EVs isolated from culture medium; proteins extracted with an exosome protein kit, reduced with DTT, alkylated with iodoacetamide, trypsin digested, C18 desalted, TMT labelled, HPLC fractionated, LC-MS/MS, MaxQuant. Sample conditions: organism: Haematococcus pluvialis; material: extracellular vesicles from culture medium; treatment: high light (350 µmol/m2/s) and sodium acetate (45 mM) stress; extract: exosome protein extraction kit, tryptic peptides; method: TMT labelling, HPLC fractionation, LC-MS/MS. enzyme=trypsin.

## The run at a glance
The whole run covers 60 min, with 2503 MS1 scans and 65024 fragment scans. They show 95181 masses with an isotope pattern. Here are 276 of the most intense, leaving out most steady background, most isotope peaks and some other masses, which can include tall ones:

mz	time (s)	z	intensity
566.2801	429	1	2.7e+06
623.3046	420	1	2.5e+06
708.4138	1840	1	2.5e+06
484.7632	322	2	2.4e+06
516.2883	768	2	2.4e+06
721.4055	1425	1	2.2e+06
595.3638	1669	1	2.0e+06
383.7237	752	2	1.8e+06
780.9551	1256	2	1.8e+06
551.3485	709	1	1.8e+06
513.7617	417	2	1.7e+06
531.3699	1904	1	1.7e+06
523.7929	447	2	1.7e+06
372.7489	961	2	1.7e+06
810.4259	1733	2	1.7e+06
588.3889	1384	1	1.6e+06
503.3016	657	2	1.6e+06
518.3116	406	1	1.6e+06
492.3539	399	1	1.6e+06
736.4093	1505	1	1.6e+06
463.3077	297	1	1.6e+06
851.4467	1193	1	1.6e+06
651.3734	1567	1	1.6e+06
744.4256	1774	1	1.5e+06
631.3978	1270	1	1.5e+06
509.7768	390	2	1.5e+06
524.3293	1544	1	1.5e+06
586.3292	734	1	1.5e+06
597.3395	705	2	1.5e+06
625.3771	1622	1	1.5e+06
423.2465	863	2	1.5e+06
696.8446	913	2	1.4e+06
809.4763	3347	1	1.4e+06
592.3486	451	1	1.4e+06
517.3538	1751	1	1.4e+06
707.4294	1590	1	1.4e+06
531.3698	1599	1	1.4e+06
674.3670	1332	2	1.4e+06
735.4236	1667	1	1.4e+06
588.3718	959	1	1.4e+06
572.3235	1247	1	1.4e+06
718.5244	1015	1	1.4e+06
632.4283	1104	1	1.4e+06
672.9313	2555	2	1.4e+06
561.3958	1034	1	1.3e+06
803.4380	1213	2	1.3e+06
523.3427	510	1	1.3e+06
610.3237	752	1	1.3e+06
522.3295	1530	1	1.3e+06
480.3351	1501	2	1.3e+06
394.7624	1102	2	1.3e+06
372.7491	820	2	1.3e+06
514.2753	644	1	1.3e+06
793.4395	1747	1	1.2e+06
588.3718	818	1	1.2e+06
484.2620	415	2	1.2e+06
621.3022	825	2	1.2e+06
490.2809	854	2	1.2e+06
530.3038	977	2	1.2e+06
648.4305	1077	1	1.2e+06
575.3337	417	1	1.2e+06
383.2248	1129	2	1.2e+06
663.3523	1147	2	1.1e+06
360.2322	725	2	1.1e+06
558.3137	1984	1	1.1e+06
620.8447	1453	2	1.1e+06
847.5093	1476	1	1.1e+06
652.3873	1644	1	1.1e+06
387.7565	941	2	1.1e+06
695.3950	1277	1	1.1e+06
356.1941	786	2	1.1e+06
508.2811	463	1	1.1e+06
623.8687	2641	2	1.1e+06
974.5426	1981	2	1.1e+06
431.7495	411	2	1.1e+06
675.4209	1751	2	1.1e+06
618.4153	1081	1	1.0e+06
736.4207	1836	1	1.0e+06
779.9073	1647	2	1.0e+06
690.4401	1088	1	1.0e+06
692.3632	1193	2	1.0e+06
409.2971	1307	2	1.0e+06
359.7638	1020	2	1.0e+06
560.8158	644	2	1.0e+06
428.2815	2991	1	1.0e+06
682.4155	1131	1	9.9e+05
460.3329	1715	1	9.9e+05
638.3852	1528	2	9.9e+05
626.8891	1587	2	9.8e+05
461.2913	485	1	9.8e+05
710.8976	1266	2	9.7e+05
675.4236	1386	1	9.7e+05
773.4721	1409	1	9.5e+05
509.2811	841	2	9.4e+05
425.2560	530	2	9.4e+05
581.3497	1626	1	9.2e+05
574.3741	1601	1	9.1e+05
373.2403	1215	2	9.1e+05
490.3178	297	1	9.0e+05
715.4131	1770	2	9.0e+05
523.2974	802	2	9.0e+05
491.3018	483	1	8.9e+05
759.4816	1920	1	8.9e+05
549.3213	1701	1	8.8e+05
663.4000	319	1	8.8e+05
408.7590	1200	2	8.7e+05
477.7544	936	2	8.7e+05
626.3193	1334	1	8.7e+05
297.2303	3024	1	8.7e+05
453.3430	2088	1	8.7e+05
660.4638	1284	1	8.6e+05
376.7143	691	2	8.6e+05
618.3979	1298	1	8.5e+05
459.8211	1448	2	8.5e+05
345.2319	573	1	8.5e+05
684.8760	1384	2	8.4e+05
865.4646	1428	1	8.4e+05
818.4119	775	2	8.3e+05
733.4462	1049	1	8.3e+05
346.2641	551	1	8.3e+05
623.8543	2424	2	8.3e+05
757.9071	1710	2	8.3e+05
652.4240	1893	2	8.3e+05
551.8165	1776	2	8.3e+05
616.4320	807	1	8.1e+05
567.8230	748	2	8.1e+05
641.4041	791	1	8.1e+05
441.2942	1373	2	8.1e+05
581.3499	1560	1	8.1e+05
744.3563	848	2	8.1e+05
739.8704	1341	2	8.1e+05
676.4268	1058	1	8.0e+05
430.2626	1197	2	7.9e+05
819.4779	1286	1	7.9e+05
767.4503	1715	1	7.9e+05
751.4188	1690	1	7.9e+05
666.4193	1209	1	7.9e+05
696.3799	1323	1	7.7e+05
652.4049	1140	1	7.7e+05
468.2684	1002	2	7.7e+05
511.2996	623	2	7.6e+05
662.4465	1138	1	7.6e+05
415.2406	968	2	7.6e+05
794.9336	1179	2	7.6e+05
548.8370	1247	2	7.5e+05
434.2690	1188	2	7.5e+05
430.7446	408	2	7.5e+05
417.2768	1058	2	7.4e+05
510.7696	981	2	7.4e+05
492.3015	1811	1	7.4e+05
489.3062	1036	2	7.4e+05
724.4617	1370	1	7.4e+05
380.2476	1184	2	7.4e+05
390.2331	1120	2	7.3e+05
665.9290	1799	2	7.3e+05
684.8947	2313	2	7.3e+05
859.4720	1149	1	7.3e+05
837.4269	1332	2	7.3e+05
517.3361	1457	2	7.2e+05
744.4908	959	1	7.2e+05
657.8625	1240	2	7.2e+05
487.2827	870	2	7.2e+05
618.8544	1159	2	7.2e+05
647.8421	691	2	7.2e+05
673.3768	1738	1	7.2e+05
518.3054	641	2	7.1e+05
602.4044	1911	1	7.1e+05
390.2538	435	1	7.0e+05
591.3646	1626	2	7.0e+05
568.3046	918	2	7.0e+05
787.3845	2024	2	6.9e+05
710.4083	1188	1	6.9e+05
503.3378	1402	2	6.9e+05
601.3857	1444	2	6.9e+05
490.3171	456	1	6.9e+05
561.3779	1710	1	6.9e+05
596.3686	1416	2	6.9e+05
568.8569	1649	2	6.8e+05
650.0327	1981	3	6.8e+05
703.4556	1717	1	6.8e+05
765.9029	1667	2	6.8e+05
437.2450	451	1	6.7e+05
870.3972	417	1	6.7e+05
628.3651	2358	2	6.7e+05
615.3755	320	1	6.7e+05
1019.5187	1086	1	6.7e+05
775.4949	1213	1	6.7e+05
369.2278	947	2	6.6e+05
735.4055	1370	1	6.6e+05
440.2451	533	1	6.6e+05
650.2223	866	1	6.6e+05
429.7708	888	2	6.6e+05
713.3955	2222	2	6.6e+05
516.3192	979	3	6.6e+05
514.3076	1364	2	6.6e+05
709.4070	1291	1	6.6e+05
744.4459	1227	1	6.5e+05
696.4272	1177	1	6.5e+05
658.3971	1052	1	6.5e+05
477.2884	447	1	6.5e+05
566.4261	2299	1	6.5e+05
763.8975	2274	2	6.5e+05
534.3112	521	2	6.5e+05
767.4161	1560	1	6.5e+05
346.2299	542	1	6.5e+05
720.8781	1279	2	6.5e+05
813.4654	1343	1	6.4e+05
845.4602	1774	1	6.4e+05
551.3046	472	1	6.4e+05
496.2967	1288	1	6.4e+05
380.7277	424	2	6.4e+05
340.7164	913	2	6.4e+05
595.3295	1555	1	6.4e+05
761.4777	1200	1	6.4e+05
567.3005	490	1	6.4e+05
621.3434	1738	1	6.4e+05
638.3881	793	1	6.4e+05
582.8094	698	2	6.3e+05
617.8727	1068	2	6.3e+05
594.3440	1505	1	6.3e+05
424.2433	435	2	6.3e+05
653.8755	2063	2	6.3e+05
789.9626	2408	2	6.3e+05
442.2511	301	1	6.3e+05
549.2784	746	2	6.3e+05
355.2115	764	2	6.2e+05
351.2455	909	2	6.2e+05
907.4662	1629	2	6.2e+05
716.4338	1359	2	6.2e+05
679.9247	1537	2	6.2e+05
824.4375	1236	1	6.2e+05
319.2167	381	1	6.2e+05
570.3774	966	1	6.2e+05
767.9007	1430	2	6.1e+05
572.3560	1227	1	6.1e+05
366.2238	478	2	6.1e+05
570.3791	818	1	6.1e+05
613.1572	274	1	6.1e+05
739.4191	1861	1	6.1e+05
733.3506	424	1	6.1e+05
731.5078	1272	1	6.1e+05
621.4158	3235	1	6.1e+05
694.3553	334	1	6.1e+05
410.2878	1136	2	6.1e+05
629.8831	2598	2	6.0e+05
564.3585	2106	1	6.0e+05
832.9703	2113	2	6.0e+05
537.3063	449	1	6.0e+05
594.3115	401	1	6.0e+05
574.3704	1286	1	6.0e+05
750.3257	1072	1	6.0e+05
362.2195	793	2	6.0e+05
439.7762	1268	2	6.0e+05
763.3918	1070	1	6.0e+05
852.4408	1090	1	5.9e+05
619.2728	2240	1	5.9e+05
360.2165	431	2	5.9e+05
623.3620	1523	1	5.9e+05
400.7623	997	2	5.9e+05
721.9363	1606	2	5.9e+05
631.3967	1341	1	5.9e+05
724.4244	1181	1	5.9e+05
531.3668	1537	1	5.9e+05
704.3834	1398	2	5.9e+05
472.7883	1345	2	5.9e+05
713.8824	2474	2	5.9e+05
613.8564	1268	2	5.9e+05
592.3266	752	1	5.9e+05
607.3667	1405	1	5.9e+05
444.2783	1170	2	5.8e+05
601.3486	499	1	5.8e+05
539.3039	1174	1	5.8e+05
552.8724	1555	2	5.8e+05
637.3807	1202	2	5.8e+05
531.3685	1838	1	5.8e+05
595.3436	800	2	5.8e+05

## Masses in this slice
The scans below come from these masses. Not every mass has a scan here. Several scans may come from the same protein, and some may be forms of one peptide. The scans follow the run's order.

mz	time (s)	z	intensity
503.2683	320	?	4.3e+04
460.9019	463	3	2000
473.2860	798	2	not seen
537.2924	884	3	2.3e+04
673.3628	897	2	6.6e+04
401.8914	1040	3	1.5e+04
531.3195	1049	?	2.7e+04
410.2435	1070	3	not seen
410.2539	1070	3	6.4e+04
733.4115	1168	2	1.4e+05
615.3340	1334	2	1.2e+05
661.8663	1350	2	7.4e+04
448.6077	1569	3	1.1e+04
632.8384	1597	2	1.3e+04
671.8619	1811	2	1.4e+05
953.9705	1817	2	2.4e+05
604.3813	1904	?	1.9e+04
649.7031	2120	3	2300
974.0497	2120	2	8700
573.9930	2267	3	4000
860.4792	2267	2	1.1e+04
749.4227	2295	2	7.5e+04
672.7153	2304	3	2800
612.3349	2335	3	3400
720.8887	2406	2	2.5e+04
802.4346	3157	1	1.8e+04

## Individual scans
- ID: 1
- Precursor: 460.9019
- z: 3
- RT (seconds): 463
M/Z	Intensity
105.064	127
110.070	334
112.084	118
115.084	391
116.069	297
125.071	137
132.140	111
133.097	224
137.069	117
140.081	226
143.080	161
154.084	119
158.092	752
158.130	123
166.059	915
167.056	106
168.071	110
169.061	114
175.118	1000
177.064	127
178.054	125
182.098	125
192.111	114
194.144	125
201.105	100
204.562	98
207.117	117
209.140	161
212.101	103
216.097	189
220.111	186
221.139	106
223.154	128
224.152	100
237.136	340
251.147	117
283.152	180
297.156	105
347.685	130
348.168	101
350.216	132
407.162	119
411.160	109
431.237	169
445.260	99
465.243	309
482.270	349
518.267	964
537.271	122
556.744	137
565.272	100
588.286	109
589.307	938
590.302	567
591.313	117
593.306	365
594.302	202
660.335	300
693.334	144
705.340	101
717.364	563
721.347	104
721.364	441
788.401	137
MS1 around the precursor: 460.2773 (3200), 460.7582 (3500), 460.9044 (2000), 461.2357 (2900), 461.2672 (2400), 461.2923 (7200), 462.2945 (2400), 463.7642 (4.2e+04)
Rank 1: VHLDQAGAASQGAR
P(correct): 99%
From: L51_S25_CI-B8 domain-containing protein (HaLaN_09318, A0A699ZD66, Haematococcus lacustris)
Ions assigned:
- 175.12: y1
- 518.27: y5
- 589.31: y6
- 158.09: y1-NH3
- 717.36: y8
- 721.36: b7
- 593.31: b5
- 237.14: b2
- 110.07: imm(H)
- 465.24: b4
- 660.34: y7
- 216.10: SQ internal
- 431.24: y4
- 209.14: a2
- 788.40: y9
- 350.22: b3
- 297.16: b5++

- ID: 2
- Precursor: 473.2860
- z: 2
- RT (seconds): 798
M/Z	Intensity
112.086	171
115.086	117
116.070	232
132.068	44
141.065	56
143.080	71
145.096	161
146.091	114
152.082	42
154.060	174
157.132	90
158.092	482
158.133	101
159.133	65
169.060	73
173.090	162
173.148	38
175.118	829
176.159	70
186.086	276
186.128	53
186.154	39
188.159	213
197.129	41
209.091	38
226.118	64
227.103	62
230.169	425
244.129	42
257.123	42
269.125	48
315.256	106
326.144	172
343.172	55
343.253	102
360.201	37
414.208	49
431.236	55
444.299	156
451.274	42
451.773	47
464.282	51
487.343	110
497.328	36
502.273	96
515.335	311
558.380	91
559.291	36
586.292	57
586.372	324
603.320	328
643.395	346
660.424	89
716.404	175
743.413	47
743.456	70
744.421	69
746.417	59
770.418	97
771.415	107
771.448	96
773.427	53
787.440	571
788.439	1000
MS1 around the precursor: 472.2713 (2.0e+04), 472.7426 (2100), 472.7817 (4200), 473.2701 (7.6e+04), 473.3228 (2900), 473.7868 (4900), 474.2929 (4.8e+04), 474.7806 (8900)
Rank 1: [TMT6plex]-LTAAGQR
P(correct): 85%
From: TPR_REGION domain-containing protein (HaLaN_06061, A0A699YMF5, Haematococcus lacustris)
Ions assigned:
- 175.12: y1
- 158.09: y1-NH3
- 230.17: whole tag
- 643.40: b5
- 603.32: y6
- 586.37: b4
- 515.34: b3
- 112.09: imm(R-NH3)
- 444.30: b2
- 487.34: a3
- 315.26: a1
- 343.25: b1
- 502.27: y5
- 771.45: b6
- 558.38: a4
- 743.46: a6
- 226.12: TAA-H2O internal
- 586.29: y6-NH3
- 431.24: y4
- 343.17: y3-NH3
- 464.28: prec-H2O++
- 414.21: y4-NH3
- 257.12: AGQ internal
- 244.13: TAA internal
- 360.20: y3
- 497.33: b3-H2O

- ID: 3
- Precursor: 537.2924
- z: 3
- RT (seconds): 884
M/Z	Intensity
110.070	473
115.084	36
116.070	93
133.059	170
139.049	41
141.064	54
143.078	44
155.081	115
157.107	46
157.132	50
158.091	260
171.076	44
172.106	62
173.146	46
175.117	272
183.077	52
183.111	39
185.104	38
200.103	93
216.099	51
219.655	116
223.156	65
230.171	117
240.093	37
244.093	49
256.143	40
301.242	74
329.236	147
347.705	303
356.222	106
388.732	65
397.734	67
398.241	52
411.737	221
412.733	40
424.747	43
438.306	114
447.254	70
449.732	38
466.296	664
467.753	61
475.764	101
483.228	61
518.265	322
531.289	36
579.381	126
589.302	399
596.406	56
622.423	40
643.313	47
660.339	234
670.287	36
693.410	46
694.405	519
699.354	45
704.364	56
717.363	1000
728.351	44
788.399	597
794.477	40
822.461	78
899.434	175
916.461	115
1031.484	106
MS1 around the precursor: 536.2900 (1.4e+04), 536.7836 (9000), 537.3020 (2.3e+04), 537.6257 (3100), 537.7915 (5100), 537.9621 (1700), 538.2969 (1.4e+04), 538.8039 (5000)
Compared with scan 1, the neutral mass is about 229.17 Da heavier. Recurring here: scan 1's y1, y5, y6, y7, y8 and y9. Moved by the same mass, divided by the ion's charge: scan 1's b2 to 466.30, b3 to 579.38, b4 to 694.41, b5 to 822.46, b5++ to 411.74.
Rank 1: [TMT6plex]-VHLDQAGAASQGAR
P(correct): 99%
From: L51_S25_CI-B8 domain-containing protein (HaLaN_09318, A0A699ZD66, Haematococcus lacustris)
Ions assigned:
- 717.36: y8
- 466.30: b2
- 788.40: y9
- 694.41: b4
- 110.07: imm(H)
- 589.30: y6
- 518.27: y5
- 347.71: b4++
- 175.12: y1
- 158.09: y1-NH3
- 660.34: y7
- 411.74: b5++
- 899.43: y10-NH3
- 329.24: b1
- 579.38: b3
- 230.17: whole tag
- 916.46: y10
- 438.31: a2
- 1031.48: y11
- 475.76: b7++
- 200.10: QA internal
- 822.46: b5
- 301.24: a1
- 447.25: b6++
- 172.11: QA-CO internal
- 216.10: SQ internal
- 244.09: DQ internal
- 643.31: y7-NH3
- 157.11: y1-H2O
- 699.35: y8-H2O
- 449.73: y10-H2O++
- 531.29: prec-H2O+++

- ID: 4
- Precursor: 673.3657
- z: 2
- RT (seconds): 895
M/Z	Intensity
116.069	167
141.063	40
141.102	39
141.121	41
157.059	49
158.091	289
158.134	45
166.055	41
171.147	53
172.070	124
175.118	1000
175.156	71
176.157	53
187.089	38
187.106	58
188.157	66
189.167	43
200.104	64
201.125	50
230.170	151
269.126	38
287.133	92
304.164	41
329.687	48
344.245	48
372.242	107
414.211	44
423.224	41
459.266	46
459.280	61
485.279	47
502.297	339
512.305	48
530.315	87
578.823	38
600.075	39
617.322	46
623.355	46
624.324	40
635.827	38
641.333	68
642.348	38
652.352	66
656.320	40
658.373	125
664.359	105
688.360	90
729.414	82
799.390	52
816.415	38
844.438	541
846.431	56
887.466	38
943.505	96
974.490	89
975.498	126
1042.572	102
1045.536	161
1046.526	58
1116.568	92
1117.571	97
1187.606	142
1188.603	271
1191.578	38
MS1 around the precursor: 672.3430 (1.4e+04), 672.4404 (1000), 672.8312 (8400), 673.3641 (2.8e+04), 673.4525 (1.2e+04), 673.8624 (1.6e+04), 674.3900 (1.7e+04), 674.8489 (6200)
Rank 1: [TMT6plex]-AASAQADVVER
P(correct): 99%
From: U4/U6.U5 tri-snRNP-associated protein 2 (HaLaN_12767, A0A699ZBU2, Haematococcus lacustris)
Ions assigned:
- 175.12: y1
- 844.44: b7
- 502.30: y4
- 158.09: y1-NH3
- 1045.54: y10
- 230.17: whole tag
- 658.37: b5
- 372.24: b2
- 664.36: prec-H2O++
- 1042.57: b9
- 943.51: b8
- 287.13: y2-NH3
- 688.36: y6
- 974.49: y9
- 530.32: b4
- 729.41: b6
- 641.33: b5-NH3
- 200.10: AQ internal
- 459.28: b3
- 799.39: y7-NH3
- 344.25: a2
- 512.31: b4-H2O
- 485.28: y4-NH3
- 617.32: y5
- 304.16: y2
- 816.42: y7
- 887.47: y8

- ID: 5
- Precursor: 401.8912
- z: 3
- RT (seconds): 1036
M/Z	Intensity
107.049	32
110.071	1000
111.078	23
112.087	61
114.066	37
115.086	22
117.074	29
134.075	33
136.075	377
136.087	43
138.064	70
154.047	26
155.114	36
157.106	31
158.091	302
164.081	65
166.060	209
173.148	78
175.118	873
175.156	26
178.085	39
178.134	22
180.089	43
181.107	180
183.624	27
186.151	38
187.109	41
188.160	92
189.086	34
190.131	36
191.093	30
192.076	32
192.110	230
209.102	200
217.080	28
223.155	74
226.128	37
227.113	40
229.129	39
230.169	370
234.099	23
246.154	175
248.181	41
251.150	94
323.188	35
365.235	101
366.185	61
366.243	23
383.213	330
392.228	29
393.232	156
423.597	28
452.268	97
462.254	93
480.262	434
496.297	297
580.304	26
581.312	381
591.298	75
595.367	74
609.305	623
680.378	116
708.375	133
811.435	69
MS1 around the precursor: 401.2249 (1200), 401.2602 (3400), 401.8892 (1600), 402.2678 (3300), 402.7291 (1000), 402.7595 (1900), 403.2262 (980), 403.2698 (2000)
Rank 1: [TMT6plex]-YSEVIHAR
P(correct): 99%
From: Chlorophyll a-b binding protein, chloroplastic (HaLaN_20950, A0A699ZUQ4, Haematococcus lacustris)
Ions assigned:
- 110.07: imm(H)
- 175.12: y1
- 609.31: b3
- 480.26: b2
- 581.31: a3
- 136.08: imm(Y)
- 230.17: whole tag
- 383.21: y3
- 158.09: y1-NH3
- 496.30: y4
- 192.11: y3++
- 209.10: HA internal
- 181.11: HA-CO internal
- 246.15: y2
- 393.23: b1
- 708.38: b4
- 680.38: a4
- 365.24: a1
- 452.27: a2
- 251.15: IH internal
- 462.25: b2-H2O
- 591.30: b3-H2O
- 595.37: y5
- 223.16: IH-CO internal
- 811.44: y7
- 112.09: imm(R-NH3)
- 366.19: y3-NH3
- 229.13: y2-NH3
- 189.09: SE-CO internal
- 157.11: y1-H2O
- 217.08: SE internal

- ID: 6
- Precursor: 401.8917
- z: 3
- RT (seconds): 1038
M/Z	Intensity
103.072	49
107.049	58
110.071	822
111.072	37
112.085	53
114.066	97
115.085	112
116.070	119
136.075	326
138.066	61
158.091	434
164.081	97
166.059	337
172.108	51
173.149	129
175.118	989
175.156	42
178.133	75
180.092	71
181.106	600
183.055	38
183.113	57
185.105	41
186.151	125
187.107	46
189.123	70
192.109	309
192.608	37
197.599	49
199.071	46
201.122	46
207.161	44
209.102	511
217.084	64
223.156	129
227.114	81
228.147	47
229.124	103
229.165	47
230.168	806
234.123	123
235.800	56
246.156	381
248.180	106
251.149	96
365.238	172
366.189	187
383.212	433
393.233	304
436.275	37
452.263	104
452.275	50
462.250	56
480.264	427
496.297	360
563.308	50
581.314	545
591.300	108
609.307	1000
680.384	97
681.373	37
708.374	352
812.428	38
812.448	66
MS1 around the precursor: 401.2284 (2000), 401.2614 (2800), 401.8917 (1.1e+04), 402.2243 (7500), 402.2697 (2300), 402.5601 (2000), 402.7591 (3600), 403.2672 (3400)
Same precursor as scan 5 and at about the same time. The peaks in common include scan 5's b2, b3, b4, y1, y2, y3, y3++ and y4.
Rank 1: [TMT6plex]-YSEVIHAR
P(correct): 99%
From: Chlorophyll a-b binding protein, chloroplastic (HaLaN_20950, A0A699ZUQ4, Haematococcus lacustris)
Ions assigned:
- 609.31: b3
- 175.12: y1
- 110.07: imm(H)
- 230.17: whole tag
- 181.11: HA-CO internal
- 581.31: a3
- 209.10: HA internal
- 158.09: y1-NH3
- 383.21: y3
- 480.26: b2
- 246.16: y2
- 496.30: y4
- 708.37: b4
- 136.08: imm(Y)
- 192.11: y3++
- 393.23: b1
- 366.19: y3-NH3
- 365.24: a1
- 223.16: IH-CO internal
- 591.30: b3-H2O
- 251.15: IH internal
- 462.25: b2-H2O
- 112.09: imm(R-NH3)
- 452.28: a2

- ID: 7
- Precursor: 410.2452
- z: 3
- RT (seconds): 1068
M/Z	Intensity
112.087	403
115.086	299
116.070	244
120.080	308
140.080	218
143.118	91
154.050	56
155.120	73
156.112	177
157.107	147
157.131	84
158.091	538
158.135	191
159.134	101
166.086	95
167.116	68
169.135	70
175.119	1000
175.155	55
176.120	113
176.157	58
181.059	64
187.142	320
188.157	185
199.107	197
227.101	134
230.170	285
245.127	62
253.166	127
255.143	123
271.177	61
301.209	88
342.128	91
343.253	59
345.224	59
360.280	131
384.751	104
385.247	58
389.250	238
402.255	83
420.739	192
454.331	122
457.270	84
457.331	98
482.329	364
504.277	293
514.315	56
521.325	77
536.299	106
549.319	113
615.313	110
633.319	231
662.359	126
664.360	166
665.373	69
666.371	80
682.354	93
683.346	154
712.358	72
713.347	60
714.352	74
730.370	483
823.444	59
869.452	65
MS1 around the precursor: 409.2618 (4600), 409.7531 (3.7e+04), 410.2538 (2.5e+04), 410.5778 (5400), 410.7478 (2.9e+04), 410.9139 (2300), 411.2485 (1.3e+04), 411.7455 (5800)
Rank 1: [TMT6plex]-LRPEDTIR
P(correct): 99%
From: VID27 domain-containing protein (HaLaN_27193, A0A6A0A823, Haematococcus lacustris)
Ions assigned:
- 175.12: y1
- 158.09: y1-NH3
- 730.37: y6
- 112.09: imm(R-NH3)
- 482.33: b2-NH3
- 504.28: y4
- 230.17: whole tag
- 389.25: y3
- 633.32: y5
- 420.74: b5++
- 157.11: y1-H2O
- 615.31: y5-H2O
- 342.13: PED internal
- 712.36: y6-H2O
- 869.45: y7-NH3
- 271.18: y2-NH3
- 713.35: y6-NH3
- 343.25: b1
- 823.44: b5-NH3

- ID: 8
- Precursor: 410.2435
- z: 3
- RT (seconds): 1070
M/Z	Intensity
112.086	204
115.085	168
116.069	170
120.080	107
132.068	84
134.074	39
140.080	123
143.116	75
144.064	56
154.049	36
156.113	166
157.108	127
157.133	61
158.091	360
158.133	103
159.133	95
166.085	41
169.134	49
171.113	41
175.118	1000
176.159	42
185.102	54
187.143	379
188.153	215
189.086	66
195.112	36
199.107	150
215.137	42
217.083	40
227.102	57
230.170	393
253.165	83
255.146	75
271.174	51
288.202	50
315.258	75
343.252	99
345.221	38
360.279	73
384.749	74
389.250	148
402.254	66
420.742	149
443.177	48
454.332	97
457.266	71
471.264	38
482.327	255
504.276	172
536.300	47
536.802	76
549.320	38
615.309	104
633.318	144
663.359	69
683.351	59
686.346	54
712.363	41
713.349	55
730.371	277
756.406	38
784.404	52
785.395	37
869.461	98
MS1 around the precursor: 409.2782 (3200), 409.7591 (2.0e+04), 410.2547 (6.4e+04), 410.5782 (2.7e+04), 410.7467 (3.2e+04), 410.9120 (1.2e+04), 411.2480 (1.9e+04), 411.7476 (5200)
The same precursor as scan 7 and at about the same time. Shared peaks include scan 7's b1, b5++, y1, y3, y4, y5 and y6.
Rank 1: [TMT6plex]-LRPEDTIR
P(correct): 99%
From: VID27 domain-containing protein (HaLaN_27193, A0A6A0A823, Haematococcus lacustris)
Ions assigned:
- 175.12: y1
- 230.17: whole tag
- 187.14: TI-CO internal
- 158.09: y1-NH3
- 730.37: y6
- 482.33: b2-NH3
- 112.09: imm(R-NH3)
- 504.28: y4
- 199.11: PE-CO internal
- 420.74: b5++
- 389.25: y3
- 633.32: y5
- 157.11: y1-H2O
- 615.31: y5-H2O
- 343.25: b1
- 315.26: a1
- 189.09: DT-CO internal
- 227.10: PE internal
- 713.35: y6-NH3
- 271.17: y2-NH3
- 288.20: y2
- 443.18: PEDT internal
- 215.14: TI internal
- 712.36: y6-H2O
- 217.08: DT internal
- 471.26: b6++

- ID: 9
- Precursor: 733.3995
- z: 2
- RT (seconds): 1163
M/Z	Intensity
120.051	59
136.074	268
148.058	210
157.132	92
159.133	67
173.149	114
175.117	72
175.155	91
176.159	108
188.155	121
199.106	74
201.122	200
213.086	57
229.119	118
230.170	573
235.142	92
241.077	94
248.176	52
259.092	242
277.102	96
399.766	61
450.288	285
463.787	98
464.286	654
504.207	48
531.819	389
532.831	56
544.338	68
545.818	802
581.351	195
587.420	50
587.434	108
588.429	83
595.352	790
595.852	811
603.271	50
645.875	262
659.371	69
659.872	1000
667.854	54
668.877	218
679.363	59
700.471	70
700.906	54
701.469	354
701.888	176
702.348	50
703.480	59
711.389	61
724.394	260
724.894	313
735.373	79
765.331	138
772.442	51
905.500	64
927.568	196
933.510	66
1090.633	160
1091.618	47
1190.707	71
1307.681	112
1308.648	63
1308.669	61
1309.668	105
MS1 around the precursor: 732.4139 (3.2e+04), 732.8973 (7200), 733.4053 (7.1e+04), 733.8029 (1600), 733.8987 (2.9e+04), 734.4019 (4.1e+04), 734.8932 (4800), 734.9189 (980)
Rank 1: [TMT6plex]-K[TMT6plex]NPEYVEE
P(correct): 98%
From: 26S proteasome non-ATPase regulatory subunit 2 homolog (HaLaN_04952, A0A699YI37, Haematococcus lacustris)
Ions assigned:
- 659.87: b7++
- 595.85: b6++ M+1
- 545.82: b5++
- 595.35: b6++
- 464.29: b4++
- 230.17: whole tag
- 701.47: b2
- 724.89: prec-NH3++
- 136.07: imm(Y)
- 724.39: prec-H2O++
- 259.09: y2-H2O
- 148.06: y1
- 201.12: VE-CO internal
- 927.57: b4
- 1090.63: b5
- 765.33: y6
- 229.12: VE internal
- 587.43: b1
- 277.10: y2
- 504.21: NPEY internal

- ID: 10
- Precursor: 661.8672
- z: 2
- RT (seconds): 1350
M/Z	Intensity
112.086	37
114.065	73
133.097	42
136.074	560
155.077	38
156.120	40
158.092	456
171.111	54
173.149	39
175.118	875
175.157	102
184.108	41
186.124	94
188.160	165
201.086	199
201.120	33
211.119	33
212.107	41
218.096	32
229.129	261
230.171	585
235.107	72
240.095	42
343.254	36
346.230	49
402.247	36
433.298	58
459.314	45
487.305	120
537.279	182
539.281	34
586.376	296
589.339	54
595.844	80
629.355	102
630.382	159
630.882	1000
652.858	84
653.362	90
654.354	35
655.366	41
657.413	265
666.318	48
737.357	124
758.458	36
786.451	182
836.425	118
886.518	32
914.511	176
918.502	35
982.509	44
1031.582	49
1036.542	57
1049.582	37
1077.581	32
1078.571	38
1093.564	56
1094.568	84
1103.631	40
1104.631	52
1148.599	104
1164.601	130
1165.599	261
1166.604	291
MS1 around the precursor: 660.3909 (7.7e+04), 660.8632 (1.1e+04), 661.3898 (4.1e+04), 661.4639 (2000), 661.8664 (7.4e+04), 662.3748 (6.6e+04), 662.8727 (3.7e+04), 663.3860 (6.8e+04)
Rank 1: [TMT6plex]-GSIVAEQYAR
P(correct): 99%
From: Uncharacterized protein (HaLaN_19885, A0A699ZJD9, Haematococcus lacustris)
Ions assigned:
- 175.12: y1
- 230.17: whole tag
- 136.07: imm(Y)
- 158.09: y1-NH3
- 586.38: b4
- 657.41: b5
- 229.13: y2-NH3
- 201.09: AE internal
- 537.28: y4
- 786.45: b6
- 914.51: b7
- 737.36: y6
- 487.31: b3
- 836.43: y7
- 1148.60: b9
- 653.36: prec-NH3++
- 652.86: prec-H2O++
- 235.11: YA internal
- 1036.54: y9
- 171.11: VA internal
- 346.23: a2
- 666.32: y5
- 459.31: a3
- 1049.58: a8
- 112.09: imm(R-NH3)
- 758.46: a6
- 886.52: a7
- 1077.58: b8

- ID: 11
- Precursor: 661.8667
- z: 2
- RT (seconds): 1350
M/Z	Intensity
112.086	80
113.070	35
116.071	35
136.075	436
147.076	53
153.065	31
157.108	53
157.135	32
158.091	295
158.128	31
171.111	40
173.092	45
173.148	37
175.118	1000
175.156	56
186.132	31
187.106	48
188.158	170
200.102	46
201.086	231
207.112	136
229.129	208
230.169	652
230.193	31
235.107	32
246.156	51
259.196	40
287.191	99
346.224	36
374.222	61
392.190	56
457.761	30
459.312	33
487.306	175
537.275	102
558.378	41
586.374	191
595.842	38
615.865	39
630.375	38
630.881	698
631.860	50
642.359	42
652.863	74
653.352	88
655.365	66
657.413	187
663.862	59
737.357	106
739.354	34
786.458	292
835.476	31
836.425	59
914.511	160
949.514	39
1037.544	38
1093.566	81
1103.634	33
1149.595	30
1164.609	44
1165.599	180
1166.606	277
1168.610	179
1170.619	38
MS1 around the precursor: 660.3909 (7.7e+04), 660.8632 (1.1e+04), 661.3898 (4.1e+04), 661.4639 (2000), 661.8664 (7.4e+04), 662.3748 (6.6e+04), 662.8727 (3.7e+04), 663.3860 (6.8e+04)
The same precursor as scan 10 and at about the same time. Recurring here: that scan's b4, b5, b6, b7, y1, y4, y6 and y7.
Rank 1: [TMT6plex]-GSIVAEQYAR
P(correct): 99%
From: Uncharacterized protein (HaLaN_19885, A0A699ZJD9, Haematococcus lacustris)
Ions assigned:
- 175.12: y1
- 230.17: whole tag
- 136.08: imm(Y)
- 158.09: y1-NH3
- 786.46: b6
- 201.09: AE internal
- 229.13: y2-NH3
- 586.37: b4
- 657.41: b5
- 487.31: b3
- 914.51: b7
- 207.11: YA-CO internal
- 737.36: y6
- 537.28: y4
- 287.19: b1
- 653.35: prec-NH3++
- 112.09: imm(R-NH3)
- 652.86: prec-H2O++
- 374.22: b2
- 836.43: y7
- 392.19: y3-NH3
- 157.11: y1-H2O
- 246.16: y2
- 173.09: AE-CO internal
- 558.38: a4
- 171.11: VA internal
- 259.20: a1
- 949.51: y8
- 346.22: a2
- 459.31: a3
- 235.11: YA internal

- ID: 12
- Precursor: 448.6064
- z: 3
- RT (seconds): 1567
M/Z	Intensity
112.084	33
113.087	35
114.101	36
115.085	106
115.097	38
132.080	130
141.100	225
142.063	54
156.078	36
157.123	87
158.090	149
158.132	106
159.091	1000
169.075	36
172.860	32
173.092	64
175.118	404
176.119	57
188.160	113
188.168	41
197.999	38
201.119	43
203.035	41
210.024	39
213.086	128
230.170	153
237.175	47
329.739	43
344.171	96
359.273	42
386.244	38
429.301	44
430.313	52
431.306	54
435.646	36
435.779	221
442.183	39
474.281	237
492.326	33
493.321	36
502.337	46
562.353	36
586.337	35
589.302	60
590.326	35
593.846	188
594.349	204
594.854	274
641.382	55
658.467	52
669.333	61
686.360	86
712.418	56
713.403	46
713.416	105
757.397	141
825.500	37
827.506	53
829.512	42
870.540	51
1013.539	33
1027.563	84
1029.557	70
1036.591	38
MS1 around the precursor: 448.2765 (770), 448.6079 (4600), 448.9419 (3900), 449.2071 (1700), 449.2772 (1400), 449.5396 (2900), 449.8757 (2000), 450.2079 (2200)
Rank 1: [TMT6plex]-K[TMT6plex]APDIWR
P(correct): 90%
From: SAM_MT_RSMB_NOP domain-containing protein (HaLaN_21594, A0A699ZRW6, Haematococcus lacustris)
Ions assigned:
- 159.09: imm(W)
- 175.12: y1
- 474.28: y3
- 435.78: b4++
- 230.17: whole tag
- 158.09: y1-NH3
- 757.40: y6
- 213.09: PD internal
- 344.17: y2-NH3
- 686.36: y5
- 669.33: y5-NH3
- 589.30: y4
- 176.12: y1 M+1
- 658.47: b2
- 870.54: b4
- 329.74: b2++
- 492.33: b5++

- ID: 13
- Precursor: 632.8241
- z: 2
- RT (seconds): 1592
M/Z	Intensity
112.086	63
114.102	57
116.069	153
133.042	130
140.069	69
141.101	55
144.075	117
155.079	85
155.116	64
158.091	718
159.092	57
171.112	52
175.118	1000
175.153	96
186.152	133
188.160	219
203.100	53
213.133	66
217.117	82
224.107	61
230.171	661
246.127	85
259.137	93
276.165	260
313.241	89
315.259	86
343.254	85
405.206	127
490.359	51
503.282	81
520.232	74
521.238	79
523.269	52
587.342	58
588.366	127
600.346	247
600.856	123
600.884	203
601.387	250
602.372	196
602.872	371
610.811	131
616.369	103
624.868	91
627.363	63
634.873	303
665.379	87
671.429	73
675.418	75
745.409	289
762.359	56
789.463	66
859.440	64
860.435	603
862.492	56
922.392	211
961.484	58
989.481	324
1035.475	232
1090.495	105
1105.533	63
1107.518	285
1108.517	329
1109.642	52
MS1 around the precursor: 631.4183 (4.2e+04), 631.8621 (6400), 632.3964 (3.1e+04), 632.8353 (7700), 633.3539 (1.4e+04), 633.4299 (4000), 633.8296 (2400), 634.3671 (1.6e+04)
Rank 1: [TMT6plex]-LC[Carbamidomethyl]LEDETR
P(correct): 99%
From: Uncharacterized protein (HaLaN_19885, A0A699ZJD9, Haematococcus lacustris)
Ions assigned:
- 175.12: y1
- 158.09: y1-NH3
- 230.17: whole tag
- 860.44: b5
- 989.48: b6
- 745.41: b4
- 276.17: y2
- 922.39: y7
- 133.04: imm(C(cam))
- 405.21: y3
- 588.37: a3
- 616.37: b3
- 259.14: y2-NH3
- 315.26: a1
- 343.25: b1
- 503.28: b2
- 520.23: y4
- 112.09: imm(R-NH3)
- 961.48: a6
- 762.36: y6

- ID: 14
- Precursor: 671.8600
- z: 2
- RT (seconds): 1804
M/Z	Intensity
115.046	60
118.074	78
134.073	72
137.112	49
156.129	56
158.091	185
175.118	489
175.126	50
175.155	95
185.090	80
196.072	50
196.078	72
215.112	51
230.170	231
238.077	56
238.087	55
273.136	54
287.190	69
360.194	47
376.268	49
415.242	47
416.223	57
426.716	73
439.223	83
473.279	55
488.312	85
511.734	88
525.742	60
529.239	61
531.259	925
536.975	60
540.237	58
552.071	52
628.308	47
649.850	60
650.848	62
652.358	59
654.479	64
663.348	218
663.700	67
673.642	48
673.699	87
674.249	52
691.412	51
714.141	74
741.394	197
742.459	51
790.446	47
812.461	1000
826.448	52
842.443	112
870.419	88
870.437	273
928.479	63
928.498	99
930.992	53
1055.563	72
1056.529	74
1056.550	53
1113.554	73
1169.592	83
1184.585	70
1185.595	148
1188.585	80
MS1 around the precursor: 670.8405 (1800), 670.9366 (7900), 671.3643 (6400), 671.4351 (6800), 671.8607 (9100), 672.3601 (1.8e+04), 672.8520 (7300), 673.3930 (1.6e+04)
Rank 1: [TMT6plex]-GEDPLELANR
P(correct): 99%
From: tRNA synthetases class I catalytic domain-containing protein (HaLaN_30876, A0A6A0AGJ4, Haematococcus lacustris)
Ions assigned:
- 812.46: y7
- 531.26: b3
- 175.12: y1
- 870.44: b6
- 230.17: whole tag
- 663.35: prec-NH3++
- 741.39: b5
- 158.09: y1-NH3
- 842.44: a6
- 1056.53: y9
- 287.19: b1
- 473.28: y4
- 360.19: y3
- 628.31: b4

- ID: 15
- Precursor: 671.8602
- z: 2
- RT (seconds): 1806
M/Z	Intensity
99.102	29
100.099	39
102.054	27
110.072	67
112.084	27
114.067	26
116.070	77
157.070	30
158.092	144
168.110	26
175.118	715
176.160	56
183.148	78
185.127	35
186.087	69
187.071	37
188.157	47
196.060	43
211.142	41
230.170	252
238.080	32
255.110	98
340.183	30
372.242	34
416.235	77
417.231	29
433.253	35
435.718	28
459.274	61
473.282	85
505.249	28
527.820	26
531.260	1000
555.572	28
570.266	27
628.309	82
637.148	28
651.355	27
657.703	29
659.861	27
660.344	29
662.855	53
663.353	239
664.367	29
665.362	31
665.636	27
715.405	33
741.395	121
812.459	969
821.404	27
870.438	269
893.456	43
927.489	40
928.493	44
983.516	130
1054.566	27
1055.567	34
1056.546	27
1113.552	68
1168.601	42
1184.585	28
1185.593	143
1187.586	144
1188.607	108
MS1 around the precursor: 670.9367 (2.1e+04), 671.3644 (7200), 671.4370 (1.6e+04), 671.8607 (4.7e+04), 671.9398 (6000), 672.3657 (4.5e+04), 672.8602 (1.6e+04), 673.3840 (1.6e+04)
The same precursor as scan 14 and at about the same time. Recurring here: scan 14's b3, b4, b5, b6, y1, y4 and y7.
Rank 1: [TMT6plex]-GEDPLELANR
P(correct): 99%
From: tRNA synthetases class I catalytic domain-containing protein (HaLaN_30876, A0A6A0AGJ4, Haematococcus lacustris)
Ions assigned:
- 531.26: b3
- 812.46: y7
- 175.12: y1
- 870.44: b6
- 230.17: whole tag
- 663.35: prec-NH3++
- 158.09: y1-NH3
- 983.52: b7
- 741.40: b5
- 473.28: y4
- 628.31: b4
- 183.15: PL-CO internal
- 416.24: b2
- 186.09: AN internal
- 662.86: prec-H2O++
- 928.49: y8 M+1
- 1168.60: b9
- 211.14: PL internal
- 927.49: y8
- 185.13: LA internal
- 1055.57: b8 M+1
- 715.41: y6
- 340.18: PLE internal
- 1054.57: b8
- 102.05: imm(E)

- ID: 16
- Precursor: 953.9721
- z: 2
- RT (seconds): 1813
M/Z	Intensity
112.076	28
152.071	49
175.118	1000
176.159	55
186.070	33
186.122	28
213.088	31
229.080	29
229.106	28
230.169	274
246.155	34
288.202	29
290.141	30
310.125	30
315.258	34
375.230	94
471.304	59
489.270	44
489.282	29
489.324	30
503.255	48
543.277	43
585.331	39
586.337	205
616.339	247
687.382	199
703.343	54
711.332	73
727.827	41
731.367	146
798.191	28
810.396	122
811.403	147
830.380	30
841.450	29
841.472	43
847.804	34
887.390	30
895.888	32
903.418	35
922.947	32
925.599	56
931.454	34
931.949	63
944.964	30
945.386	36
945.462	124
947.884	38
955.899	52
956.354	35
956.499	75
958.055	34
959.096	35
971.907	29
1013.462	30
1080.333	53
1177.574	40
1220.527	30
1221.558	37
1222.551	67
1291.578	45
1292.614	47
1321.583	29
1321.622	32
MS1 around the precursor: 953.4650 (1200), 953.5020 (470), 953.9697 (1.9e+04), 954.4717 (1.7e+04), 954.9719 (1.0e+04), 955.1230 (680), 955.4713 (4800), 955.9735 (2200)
Rank 1: [TMT6plex]-IQDTPGYGDDLNVDR
P(correct): 99%
From: Septin-type G domain-containing protein (HaLaN_07646, A0A699YYE1, Haematococcus lacustris)
Ions assigned:
- 175.12: y1
- 230.17: whole tag
- 616.34: y5
- 586.34: b3
- 687.38: b4
- 731.37: y6
- 945.46: prec-NH3++
- 471.30: b2
- 503.26: y4
- 1291.58: b10
- 841.47: b6
- 903.42: y8
- 315.26: a1
- 290.14: y2
- 944.96: prec-H2O++
- 1220.53: y11
- 1321.58: y12

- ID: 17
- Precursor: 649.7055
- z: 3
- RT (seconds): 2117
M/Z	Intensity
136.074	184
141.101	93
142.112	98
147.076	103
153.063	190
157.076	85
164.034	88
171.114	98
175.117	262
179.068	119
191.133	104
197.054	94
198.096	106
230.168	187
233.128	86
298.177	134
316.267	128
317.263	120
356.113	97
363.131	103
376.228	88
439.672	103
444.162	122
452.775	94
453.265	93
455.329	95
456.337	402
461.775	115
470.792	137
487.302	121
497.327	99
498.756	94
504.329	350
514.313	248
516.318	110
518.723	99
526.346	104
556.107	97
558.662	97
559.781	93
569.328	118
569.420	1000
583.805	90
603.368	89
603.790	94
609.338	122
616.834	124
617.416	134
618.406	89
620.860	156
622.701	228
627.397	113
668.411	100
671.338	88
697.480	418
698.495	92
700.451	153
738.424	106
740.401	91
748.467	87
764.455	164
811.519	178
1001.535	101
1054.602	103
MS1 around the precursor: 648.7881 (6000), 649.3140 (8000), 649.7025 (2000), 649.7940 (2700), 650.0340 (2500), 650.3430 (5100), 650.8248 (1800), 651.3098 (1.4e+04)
Rank 1: [TMT6plex]-LLIQNQDEM[Oxidation]IK[TMT6plex]Q
P(correct): 99%
From: ADP/ATP translocase (HaLaN_28131, A0A6A0AB07, Haematococcus lacustris)
Ions assigned:
- 569.42: b3
- 697.48: b4
- 456.34: b2
- 504.33: y2
- 230.17: whole tag
- 811.52: b5
- 764.46: y4
- 700.45: y4-CH4SO
- 617.42: y3
- 487.30: y2-NH3
- 147.08: y1
- 1054.60: b7
- 559.78: y7-H2O++

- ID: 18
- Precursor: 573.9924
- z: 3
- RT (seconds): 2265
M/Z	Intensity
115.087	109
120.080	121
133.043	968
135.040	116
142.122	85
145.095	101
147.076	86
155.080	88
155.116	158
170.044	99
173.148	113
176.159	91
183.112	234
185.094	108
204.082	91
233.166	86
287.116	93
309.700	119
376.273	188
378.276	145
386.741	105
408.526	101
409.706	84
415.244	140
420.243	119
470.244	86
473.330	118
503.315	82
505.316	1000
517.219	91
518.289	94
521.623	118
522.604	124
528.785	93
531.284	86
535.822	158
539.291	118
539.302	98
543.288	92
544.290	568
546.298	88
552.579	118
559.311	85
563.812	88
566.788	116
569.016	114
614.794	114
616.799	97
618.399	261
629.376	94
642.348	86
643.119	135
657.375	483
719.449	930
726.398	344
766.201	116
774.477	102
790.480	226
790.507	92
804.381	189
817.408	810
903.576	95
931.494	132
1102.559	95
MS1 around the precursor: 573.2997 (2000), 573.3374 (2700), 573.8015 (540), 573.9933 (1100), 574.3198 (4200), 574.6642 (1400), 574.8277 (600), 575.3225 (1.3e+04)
Rank 1: [TMT6plex]-GQEIC[Carbamidomethyl]IATLEK[TMT6plex]
P(correct): 99%
From: Nucleoplasmin-like domain-containing protein (HaLaN_06420, A0A699YWV4, Haematococcus lacustris)
Ions assigned:
- 505.32: y2
- 133.04: imm(C(cam))
- 719.45: y4
- 817.41: b5
- 544.29: b3
- 657.38: b4
- 618.40: y3
- 790.48: y5
- 376.27: y1
- 415.24: b2
- 309.70: y3++
- 386.74: y5-H2O++
- 903.58: y6
- 1102.56: b8
- 629.38: a4

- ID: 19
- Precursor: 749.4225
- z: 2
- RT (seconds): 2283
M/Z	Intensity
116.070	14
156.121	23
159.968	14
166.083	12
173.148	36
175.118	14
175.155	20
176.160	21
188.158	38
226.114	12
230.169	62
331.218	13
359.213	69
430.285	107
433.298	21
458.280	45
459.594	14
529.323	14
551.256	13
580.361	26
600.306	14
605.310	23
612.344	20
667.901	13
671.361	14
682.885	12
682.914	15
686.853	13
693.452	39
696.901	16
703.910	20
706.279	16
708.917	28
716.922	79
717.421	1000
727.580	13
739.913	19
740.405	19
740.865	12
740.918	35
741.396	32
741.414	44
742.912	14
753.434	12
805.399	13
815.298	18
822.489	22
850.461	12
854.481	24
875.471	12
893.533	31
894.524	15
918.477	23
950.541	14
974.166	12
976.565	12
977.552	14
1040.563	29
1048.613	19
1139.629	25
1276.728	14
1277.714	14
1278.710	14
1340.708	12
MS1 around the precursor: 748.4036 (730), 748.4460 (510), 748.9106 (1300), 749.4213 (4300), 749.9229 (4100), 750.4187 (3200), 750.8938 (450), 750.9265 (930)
Rank 1: [TMT6plex]-EVM[Oxidation]AELFGK[TMT6plex]
P(correct): 99%
From: Pyruvate dehydrogenase E1 component subunit alpha (HaLaN_05256, A0A699YT82, Haematococcus lacustris)
Ions assigned:
- 717.42: prec-CH4SO++
- 430.29: a2
- 359.21: b1
- 230.17: whole tag
- 458.28: b2
- 741.41: prec-NH3++ M+1
- 693.45: y4
- 740.92: prec-NH3++
- 741.40: b5-CH4SO
- 893.53: y6
- 1040.56: y7
- 580.36: y3
- 1139.63: y8
- 854.48: b6-CH4SO
- 605.31: b3
- 918.48: b6
- 822.49: y5
- 433.30: y2
- 740.41: prec-H2O++
- 331.22: a1
- 805.40: b5
- 976.57: y7-CH4SO

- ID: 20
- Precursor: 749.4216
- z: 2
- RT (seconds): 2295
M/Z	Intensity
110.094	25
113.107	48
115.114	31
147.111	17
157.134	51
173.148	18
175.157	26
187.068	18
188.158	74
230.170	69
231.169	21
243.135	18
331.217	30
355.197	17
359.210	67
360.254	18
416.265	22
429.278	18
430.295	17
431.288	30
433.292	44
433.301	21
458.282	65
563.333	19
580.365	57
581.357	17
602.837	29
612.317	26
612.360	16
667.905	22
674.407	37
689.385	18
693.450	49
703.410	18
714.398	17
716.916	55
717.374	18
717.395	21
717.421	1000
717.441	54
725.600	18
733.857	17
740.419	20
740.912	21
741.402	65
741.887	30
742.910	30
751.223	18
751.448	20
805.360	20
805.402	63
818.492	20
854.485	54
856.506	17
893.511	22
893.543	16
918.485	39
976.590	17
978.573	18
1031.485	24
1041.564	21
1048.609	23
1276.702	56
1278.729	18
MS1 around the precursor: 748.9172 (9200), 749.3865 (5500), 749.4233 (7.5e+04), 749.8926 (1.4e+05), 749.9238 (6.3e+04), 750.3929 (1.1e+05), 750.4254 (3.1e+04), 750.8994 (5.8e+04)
Same precursor as scan 19 and at about the same time. Recurring here: that scan's b1, b2, b5, b6, y2, y3, y4 and y6.
Rank 1: [TMT6plex]-EVM[Oxidation]AELFGK[TMT6plex]
P(correct): 99%
From: Pyruvate dehydrogenase E1 component subunit alpha (HaLaN_05256, A0A699YT82, Haematococcus lacustris)
Ions assigned:
- 230.17: whole tag
- 359.21: b1
- 741.40: b5-CH4SO
- 458.28: b2
- 805.40: b5
- 580.37: y3
- 854.49: b6-CH4SO
- 693.45: y4
- 918.49: b6
- 331.22: a1
- 416.27: y2-NH3
- 433.30: y2
- 740.91: prec-NH3++
- 740.42: prec-H2O++
- 563.33: y3-NH3
- 612.36: b4-CH4SO
- 893.54: y6

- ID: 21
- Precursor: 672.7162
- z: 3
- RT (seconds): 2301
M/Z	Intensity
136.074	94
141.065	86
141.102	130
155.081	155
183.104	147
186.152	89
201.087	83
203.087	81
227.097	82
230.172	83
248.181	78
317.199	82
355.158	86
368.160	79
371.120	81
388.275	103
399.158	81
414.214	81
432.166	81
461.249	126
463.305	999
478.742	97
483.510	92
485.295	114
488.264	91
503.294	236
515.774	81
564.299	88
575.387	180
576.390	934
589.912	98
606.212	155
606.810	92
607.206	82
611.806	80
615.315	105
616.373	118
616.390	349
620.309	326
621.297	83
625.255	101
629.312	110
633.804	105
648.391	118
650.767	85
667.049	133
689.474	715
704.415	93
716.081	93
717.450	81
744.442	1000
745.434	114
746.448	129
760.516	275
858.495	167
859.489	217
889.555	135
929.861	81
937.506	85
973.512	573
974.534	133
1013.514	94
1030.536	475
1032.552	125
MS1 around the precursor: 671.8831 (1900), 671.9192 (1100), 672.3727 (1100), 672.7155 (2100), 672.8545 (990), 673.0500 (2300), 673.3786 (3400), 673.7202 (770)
Rank 1: [TMT6plex]-SVSIQNDGPEAIISK[TMT6plex]
P(correct): 99%
From: L51_S25_CI-B8 domain-containing protein (HaLaN_09318, A0A699ZD66, Haematococcus lacustris)
Ions assigned:
- 744.44: b5
- 463.31: y2
- 576.39: y3
- 689.47: y4
- 973.51: b7
- 1030.54: b8
- 616.39: b4
- 760.52: y5
- 503.29: b3
- 858.50: b6
- 155.08: GP internal
- 889.56: y6
- 667.05: prec-NH3+++
- 485.30: b3-H2O
- 388.28: a2
- 1013.51: b8-NH3
- 355.16: GPEA internal
- 201.09: EA internal
- 317.20: b1

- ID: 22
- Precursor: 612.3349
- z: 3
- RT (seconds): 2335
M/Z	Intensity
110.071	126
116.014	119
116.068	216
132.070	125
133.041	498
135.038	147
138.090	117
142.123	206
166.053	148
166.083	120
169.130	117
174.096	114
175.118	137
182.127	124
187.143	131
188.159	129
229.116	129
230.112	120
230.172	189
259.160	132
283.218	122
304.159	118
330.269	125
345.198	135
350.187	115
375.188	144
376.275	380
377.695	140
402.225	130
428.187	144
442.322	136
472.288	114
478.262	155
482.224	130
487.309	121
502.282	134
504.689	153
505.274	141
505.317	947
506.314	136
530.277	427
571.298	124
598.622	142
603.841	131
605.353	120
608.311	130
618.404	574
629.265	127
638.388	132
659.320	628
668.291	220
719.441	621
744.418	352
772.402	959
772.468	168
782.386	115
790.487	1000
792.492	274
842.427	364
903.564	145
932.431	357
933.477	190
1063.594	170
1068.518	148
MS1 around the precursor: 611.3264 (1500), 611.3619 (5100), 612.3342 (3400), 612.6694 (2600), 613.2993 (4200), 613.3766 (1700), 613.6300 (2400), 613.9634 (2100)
Compared with scan 18, the neutral mass is about 115.03 Da heavier. The peaks in common include that scan's y1, y2, y3, y4, y5 and y6. Moved by the same mass: that scan's b2 to 530.28 (b3 here), b3 to 659.32 (b4 here), b4 to 772.40 (b5 here), b5 to 932.43 (b6 here).
Rank 1: [TMT6plex]-DGQEIC[Carbamidomethyl]IATLEK[TMT6plex]
P(correct): 99%
From: Nucleoplasmin-like domain-containing protein (HaLaN_06420, A0A699YWV4, Haematococcus lacustris)
Ions assigned:
- 790.49: y5
- 772.40: b5
- 505.32: y2
- 659.32: b4
- 719.44: y4
- 618.40: y3
- 133.04: imm(C(cam))
- 530.28: b3
- 376.28: y1
- 932.43: b6
- 230.17: whole tag
- 1063.59: y7
- 772.47: y5-H2O
- 903.56: y6
- 345.20: b1
- 502.28: a3
- 402.23: b2
- 487.31: y2-H2O

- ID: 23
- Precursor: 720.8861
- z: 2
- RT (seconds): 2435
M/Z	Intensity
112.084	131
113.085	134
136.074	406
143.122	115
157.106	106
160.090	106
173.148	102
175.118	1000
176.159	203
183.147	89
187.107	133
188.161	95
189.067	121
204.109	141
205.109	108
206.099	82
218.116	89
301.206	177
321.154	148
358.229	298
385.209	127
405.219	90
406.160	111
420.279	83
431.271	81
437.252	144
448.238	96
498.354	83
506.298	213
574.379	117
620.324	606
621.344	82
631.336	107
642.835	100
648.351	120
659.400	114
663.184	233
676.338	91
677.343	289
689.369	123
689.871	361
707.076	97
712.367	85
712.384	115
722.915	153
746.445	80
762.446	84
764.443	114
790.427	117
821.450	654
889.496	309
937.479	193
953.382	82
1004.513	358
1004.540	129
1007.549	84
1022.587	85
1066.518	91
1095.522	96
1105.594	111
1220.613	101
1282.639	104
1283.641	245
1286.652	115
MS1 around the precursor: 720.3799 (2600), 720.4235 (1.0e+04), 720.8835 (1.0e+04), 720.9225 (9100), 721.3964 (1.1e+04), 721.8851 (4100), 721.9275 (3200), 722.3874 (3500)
Rank 1: [TMT6plex]-QFN[Deamidated]GLVDVYR
P(correct): 99%
From: ADP/ATP translocase (HaLaN_28131, A0A6A0AB07, Haematococcus lacustris)
Ions assigned:
- 175.12: y1
- 821.45: y7
- 620.32: b3
- 136.07: imm(Y)
- 1004.51: b7
- 889.50: b6
- 358.23: b1
- 677.34: b4
- 321.15: y2-NH3
- 437.25: y3
- 385.21: N[Deamidated]GLV internal
- 790.43: b5
- 1066.52: y9-NH3
- 712.37: prec-NH3++

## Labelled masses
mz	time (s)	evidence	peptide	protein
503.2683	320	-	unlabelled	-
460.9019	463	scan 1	VHLDQAGAASQGAR	L51_S25_CI-B8 domain-containing protein (A0A699ZD66)
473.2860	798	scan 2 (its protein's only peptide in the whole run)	[TMT6plex]-LTAAGQR	TPR_REGION domain-containing protein (A0A699YMF5) (rests on one peptide)
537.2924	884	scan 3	[TMT6plex]-VHLDQAGAASQGAR	L51_S25_CI-B8 domain-containing protein (A0A699ZD66)
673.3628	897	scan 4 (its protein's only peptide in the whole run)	[TMT6plex]-AASAQADVVER	U4/U6.U5 tri-snRNP-associated protein 2 (A0A699ZBU2) (rests on one peptide)
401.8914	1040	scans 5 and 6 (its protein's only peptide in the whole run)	[TMT6plex]-YSEVIHAR	Chlorophyll a-b binding protein, chloroplastic (A0A699ZUQ4) (rests on one peptide)
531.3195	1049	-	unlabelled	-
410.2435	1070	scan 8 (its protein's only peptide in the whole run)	[TMT6plex]-LRPEDTIR	VID27 domain-containing protein (A0A6A0A823) (rests on one peptide)
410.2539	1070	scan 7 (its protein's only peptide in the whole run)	[TMT6plex]-LRPEDTIR	VID27 domain-containing protein (A0A6A0A823) (rests on one peptide)
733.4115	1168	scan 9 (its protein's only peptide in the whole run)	[TMT6plex]-K[TMT6plex]NPEYVEE	26S proteasome non-ATPase regulatory subunit 2 homolog (A0A699YI37) (rests on one peptide)
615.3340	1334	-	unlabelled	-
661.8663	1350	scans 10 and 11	[TMT6plex]-GSIVAEQYAR	Uncharacterized protein (A0A699ZJD9)
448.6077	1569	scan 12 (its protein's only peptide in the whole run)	[TMT6plex]-K[TMT6plex]APDIWR	SAM_MT_RSMB_NOP domain-containing protein (A0A699ZRW6) (rests on one peptide)
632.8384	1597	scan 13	[TMT6plex]-LC[Carbamidomethyl]LEDETR	Uncharacterized protein (A0A699ZJD9)
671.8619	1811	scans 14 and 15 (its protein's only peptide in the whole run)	[TMT6plex]-GEDPLELANR	tRNA synthetases class I catalytic domain-containing protein (A0A6A0AGJ4) (rests on one peptide)
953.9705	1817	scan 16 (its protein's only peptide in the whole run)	[TMT6plex]-IQDTPGYGDDLNVDR	Septin-type G domain-containing protein (A0A699YYE1) (rests on one peptide)
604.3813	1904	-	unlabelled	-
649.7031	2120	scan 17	[TMT6plex]-LLIQNQDEM[Oxidation]IK[TMT6plex]Q	ADP/ATP translocase (A0A6A0AB07)
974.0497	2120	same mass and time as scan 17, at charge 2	[TMT6plex]-LLIQNQDEM[Oxidation]IK[TMT6plex]Q	ADP/ATP translocase (A0A6A0AB07)
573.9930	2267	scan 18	[TMT6plex]-GQEIC[Carbamidomethyl]IATLEK[TMT6plex]	Nucleoplasmin-like domain-containing protein (A0A699YWV4)
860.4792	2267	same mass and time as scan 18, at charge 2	[TMT6plex]-GQEIC[Carbamidomethyl]IATLEK[TMT6plex]	Nucleoplasmin-like domain-containing protein (A0A699YWV4)
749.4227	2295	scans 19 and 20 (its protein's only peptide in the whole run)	[TMT6plex]-EVM[Oxidation]AELFGK[TMT6plex]	Pyruvate dehydrogenase E1 component subunit alpha (A0A699YT82) (rests on one peptide)
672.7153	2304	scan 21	[TMT6plex]-SVSIQNDGPEAIISK[TMT6plex]	L51_S25_CI-B8 domain-containing protein (A0A699ZD66)
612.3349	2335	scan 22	[TMT6plex]-DGQEIC[Carbamidomethyl]IATLEK[TMT6plex]	Nucleoplasmin-like domain-containing protein (A0A699YWV4)
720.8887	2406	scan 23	[TMT6plex]-QFN[Deamidated]GLVDVYR	ADP/ATP translocase (A0A6A0AB07)
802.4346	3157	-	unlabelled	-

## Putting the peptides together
- Scans 1, 3 and 21: 2 peptides of L51_S25_CI-B8 domain-containing protein (HaLaN_09318, A0A699ZD66, Haematococcus lacustris). These scans cover residues 16-29 and 71-85 of its 94 residues.
- Scans 10, 11 and 13: 2 peptides of Uncharacterized protein (HaLaN_19885, A0A699ZJD9, Haematococcus lacustris). These scans cover residues 26-35 and 205-212 of its 365 residues.
- Scans 17 and 23: 2 peptides of ADP/ATP translocase (HaLaN_28131, A0A6A0AB07, Haematococcus lacustris). These scans cover residues 37-48 and 159-168 of its 311 residues.
- Scans 18 and 22: 2 peptides of Nucleoplasmin-like domain-containing protein (HaLaN_06420, A0A699YWV4, Haematococcus lacustris). These scans cover residues 16-27 of its 189 residues.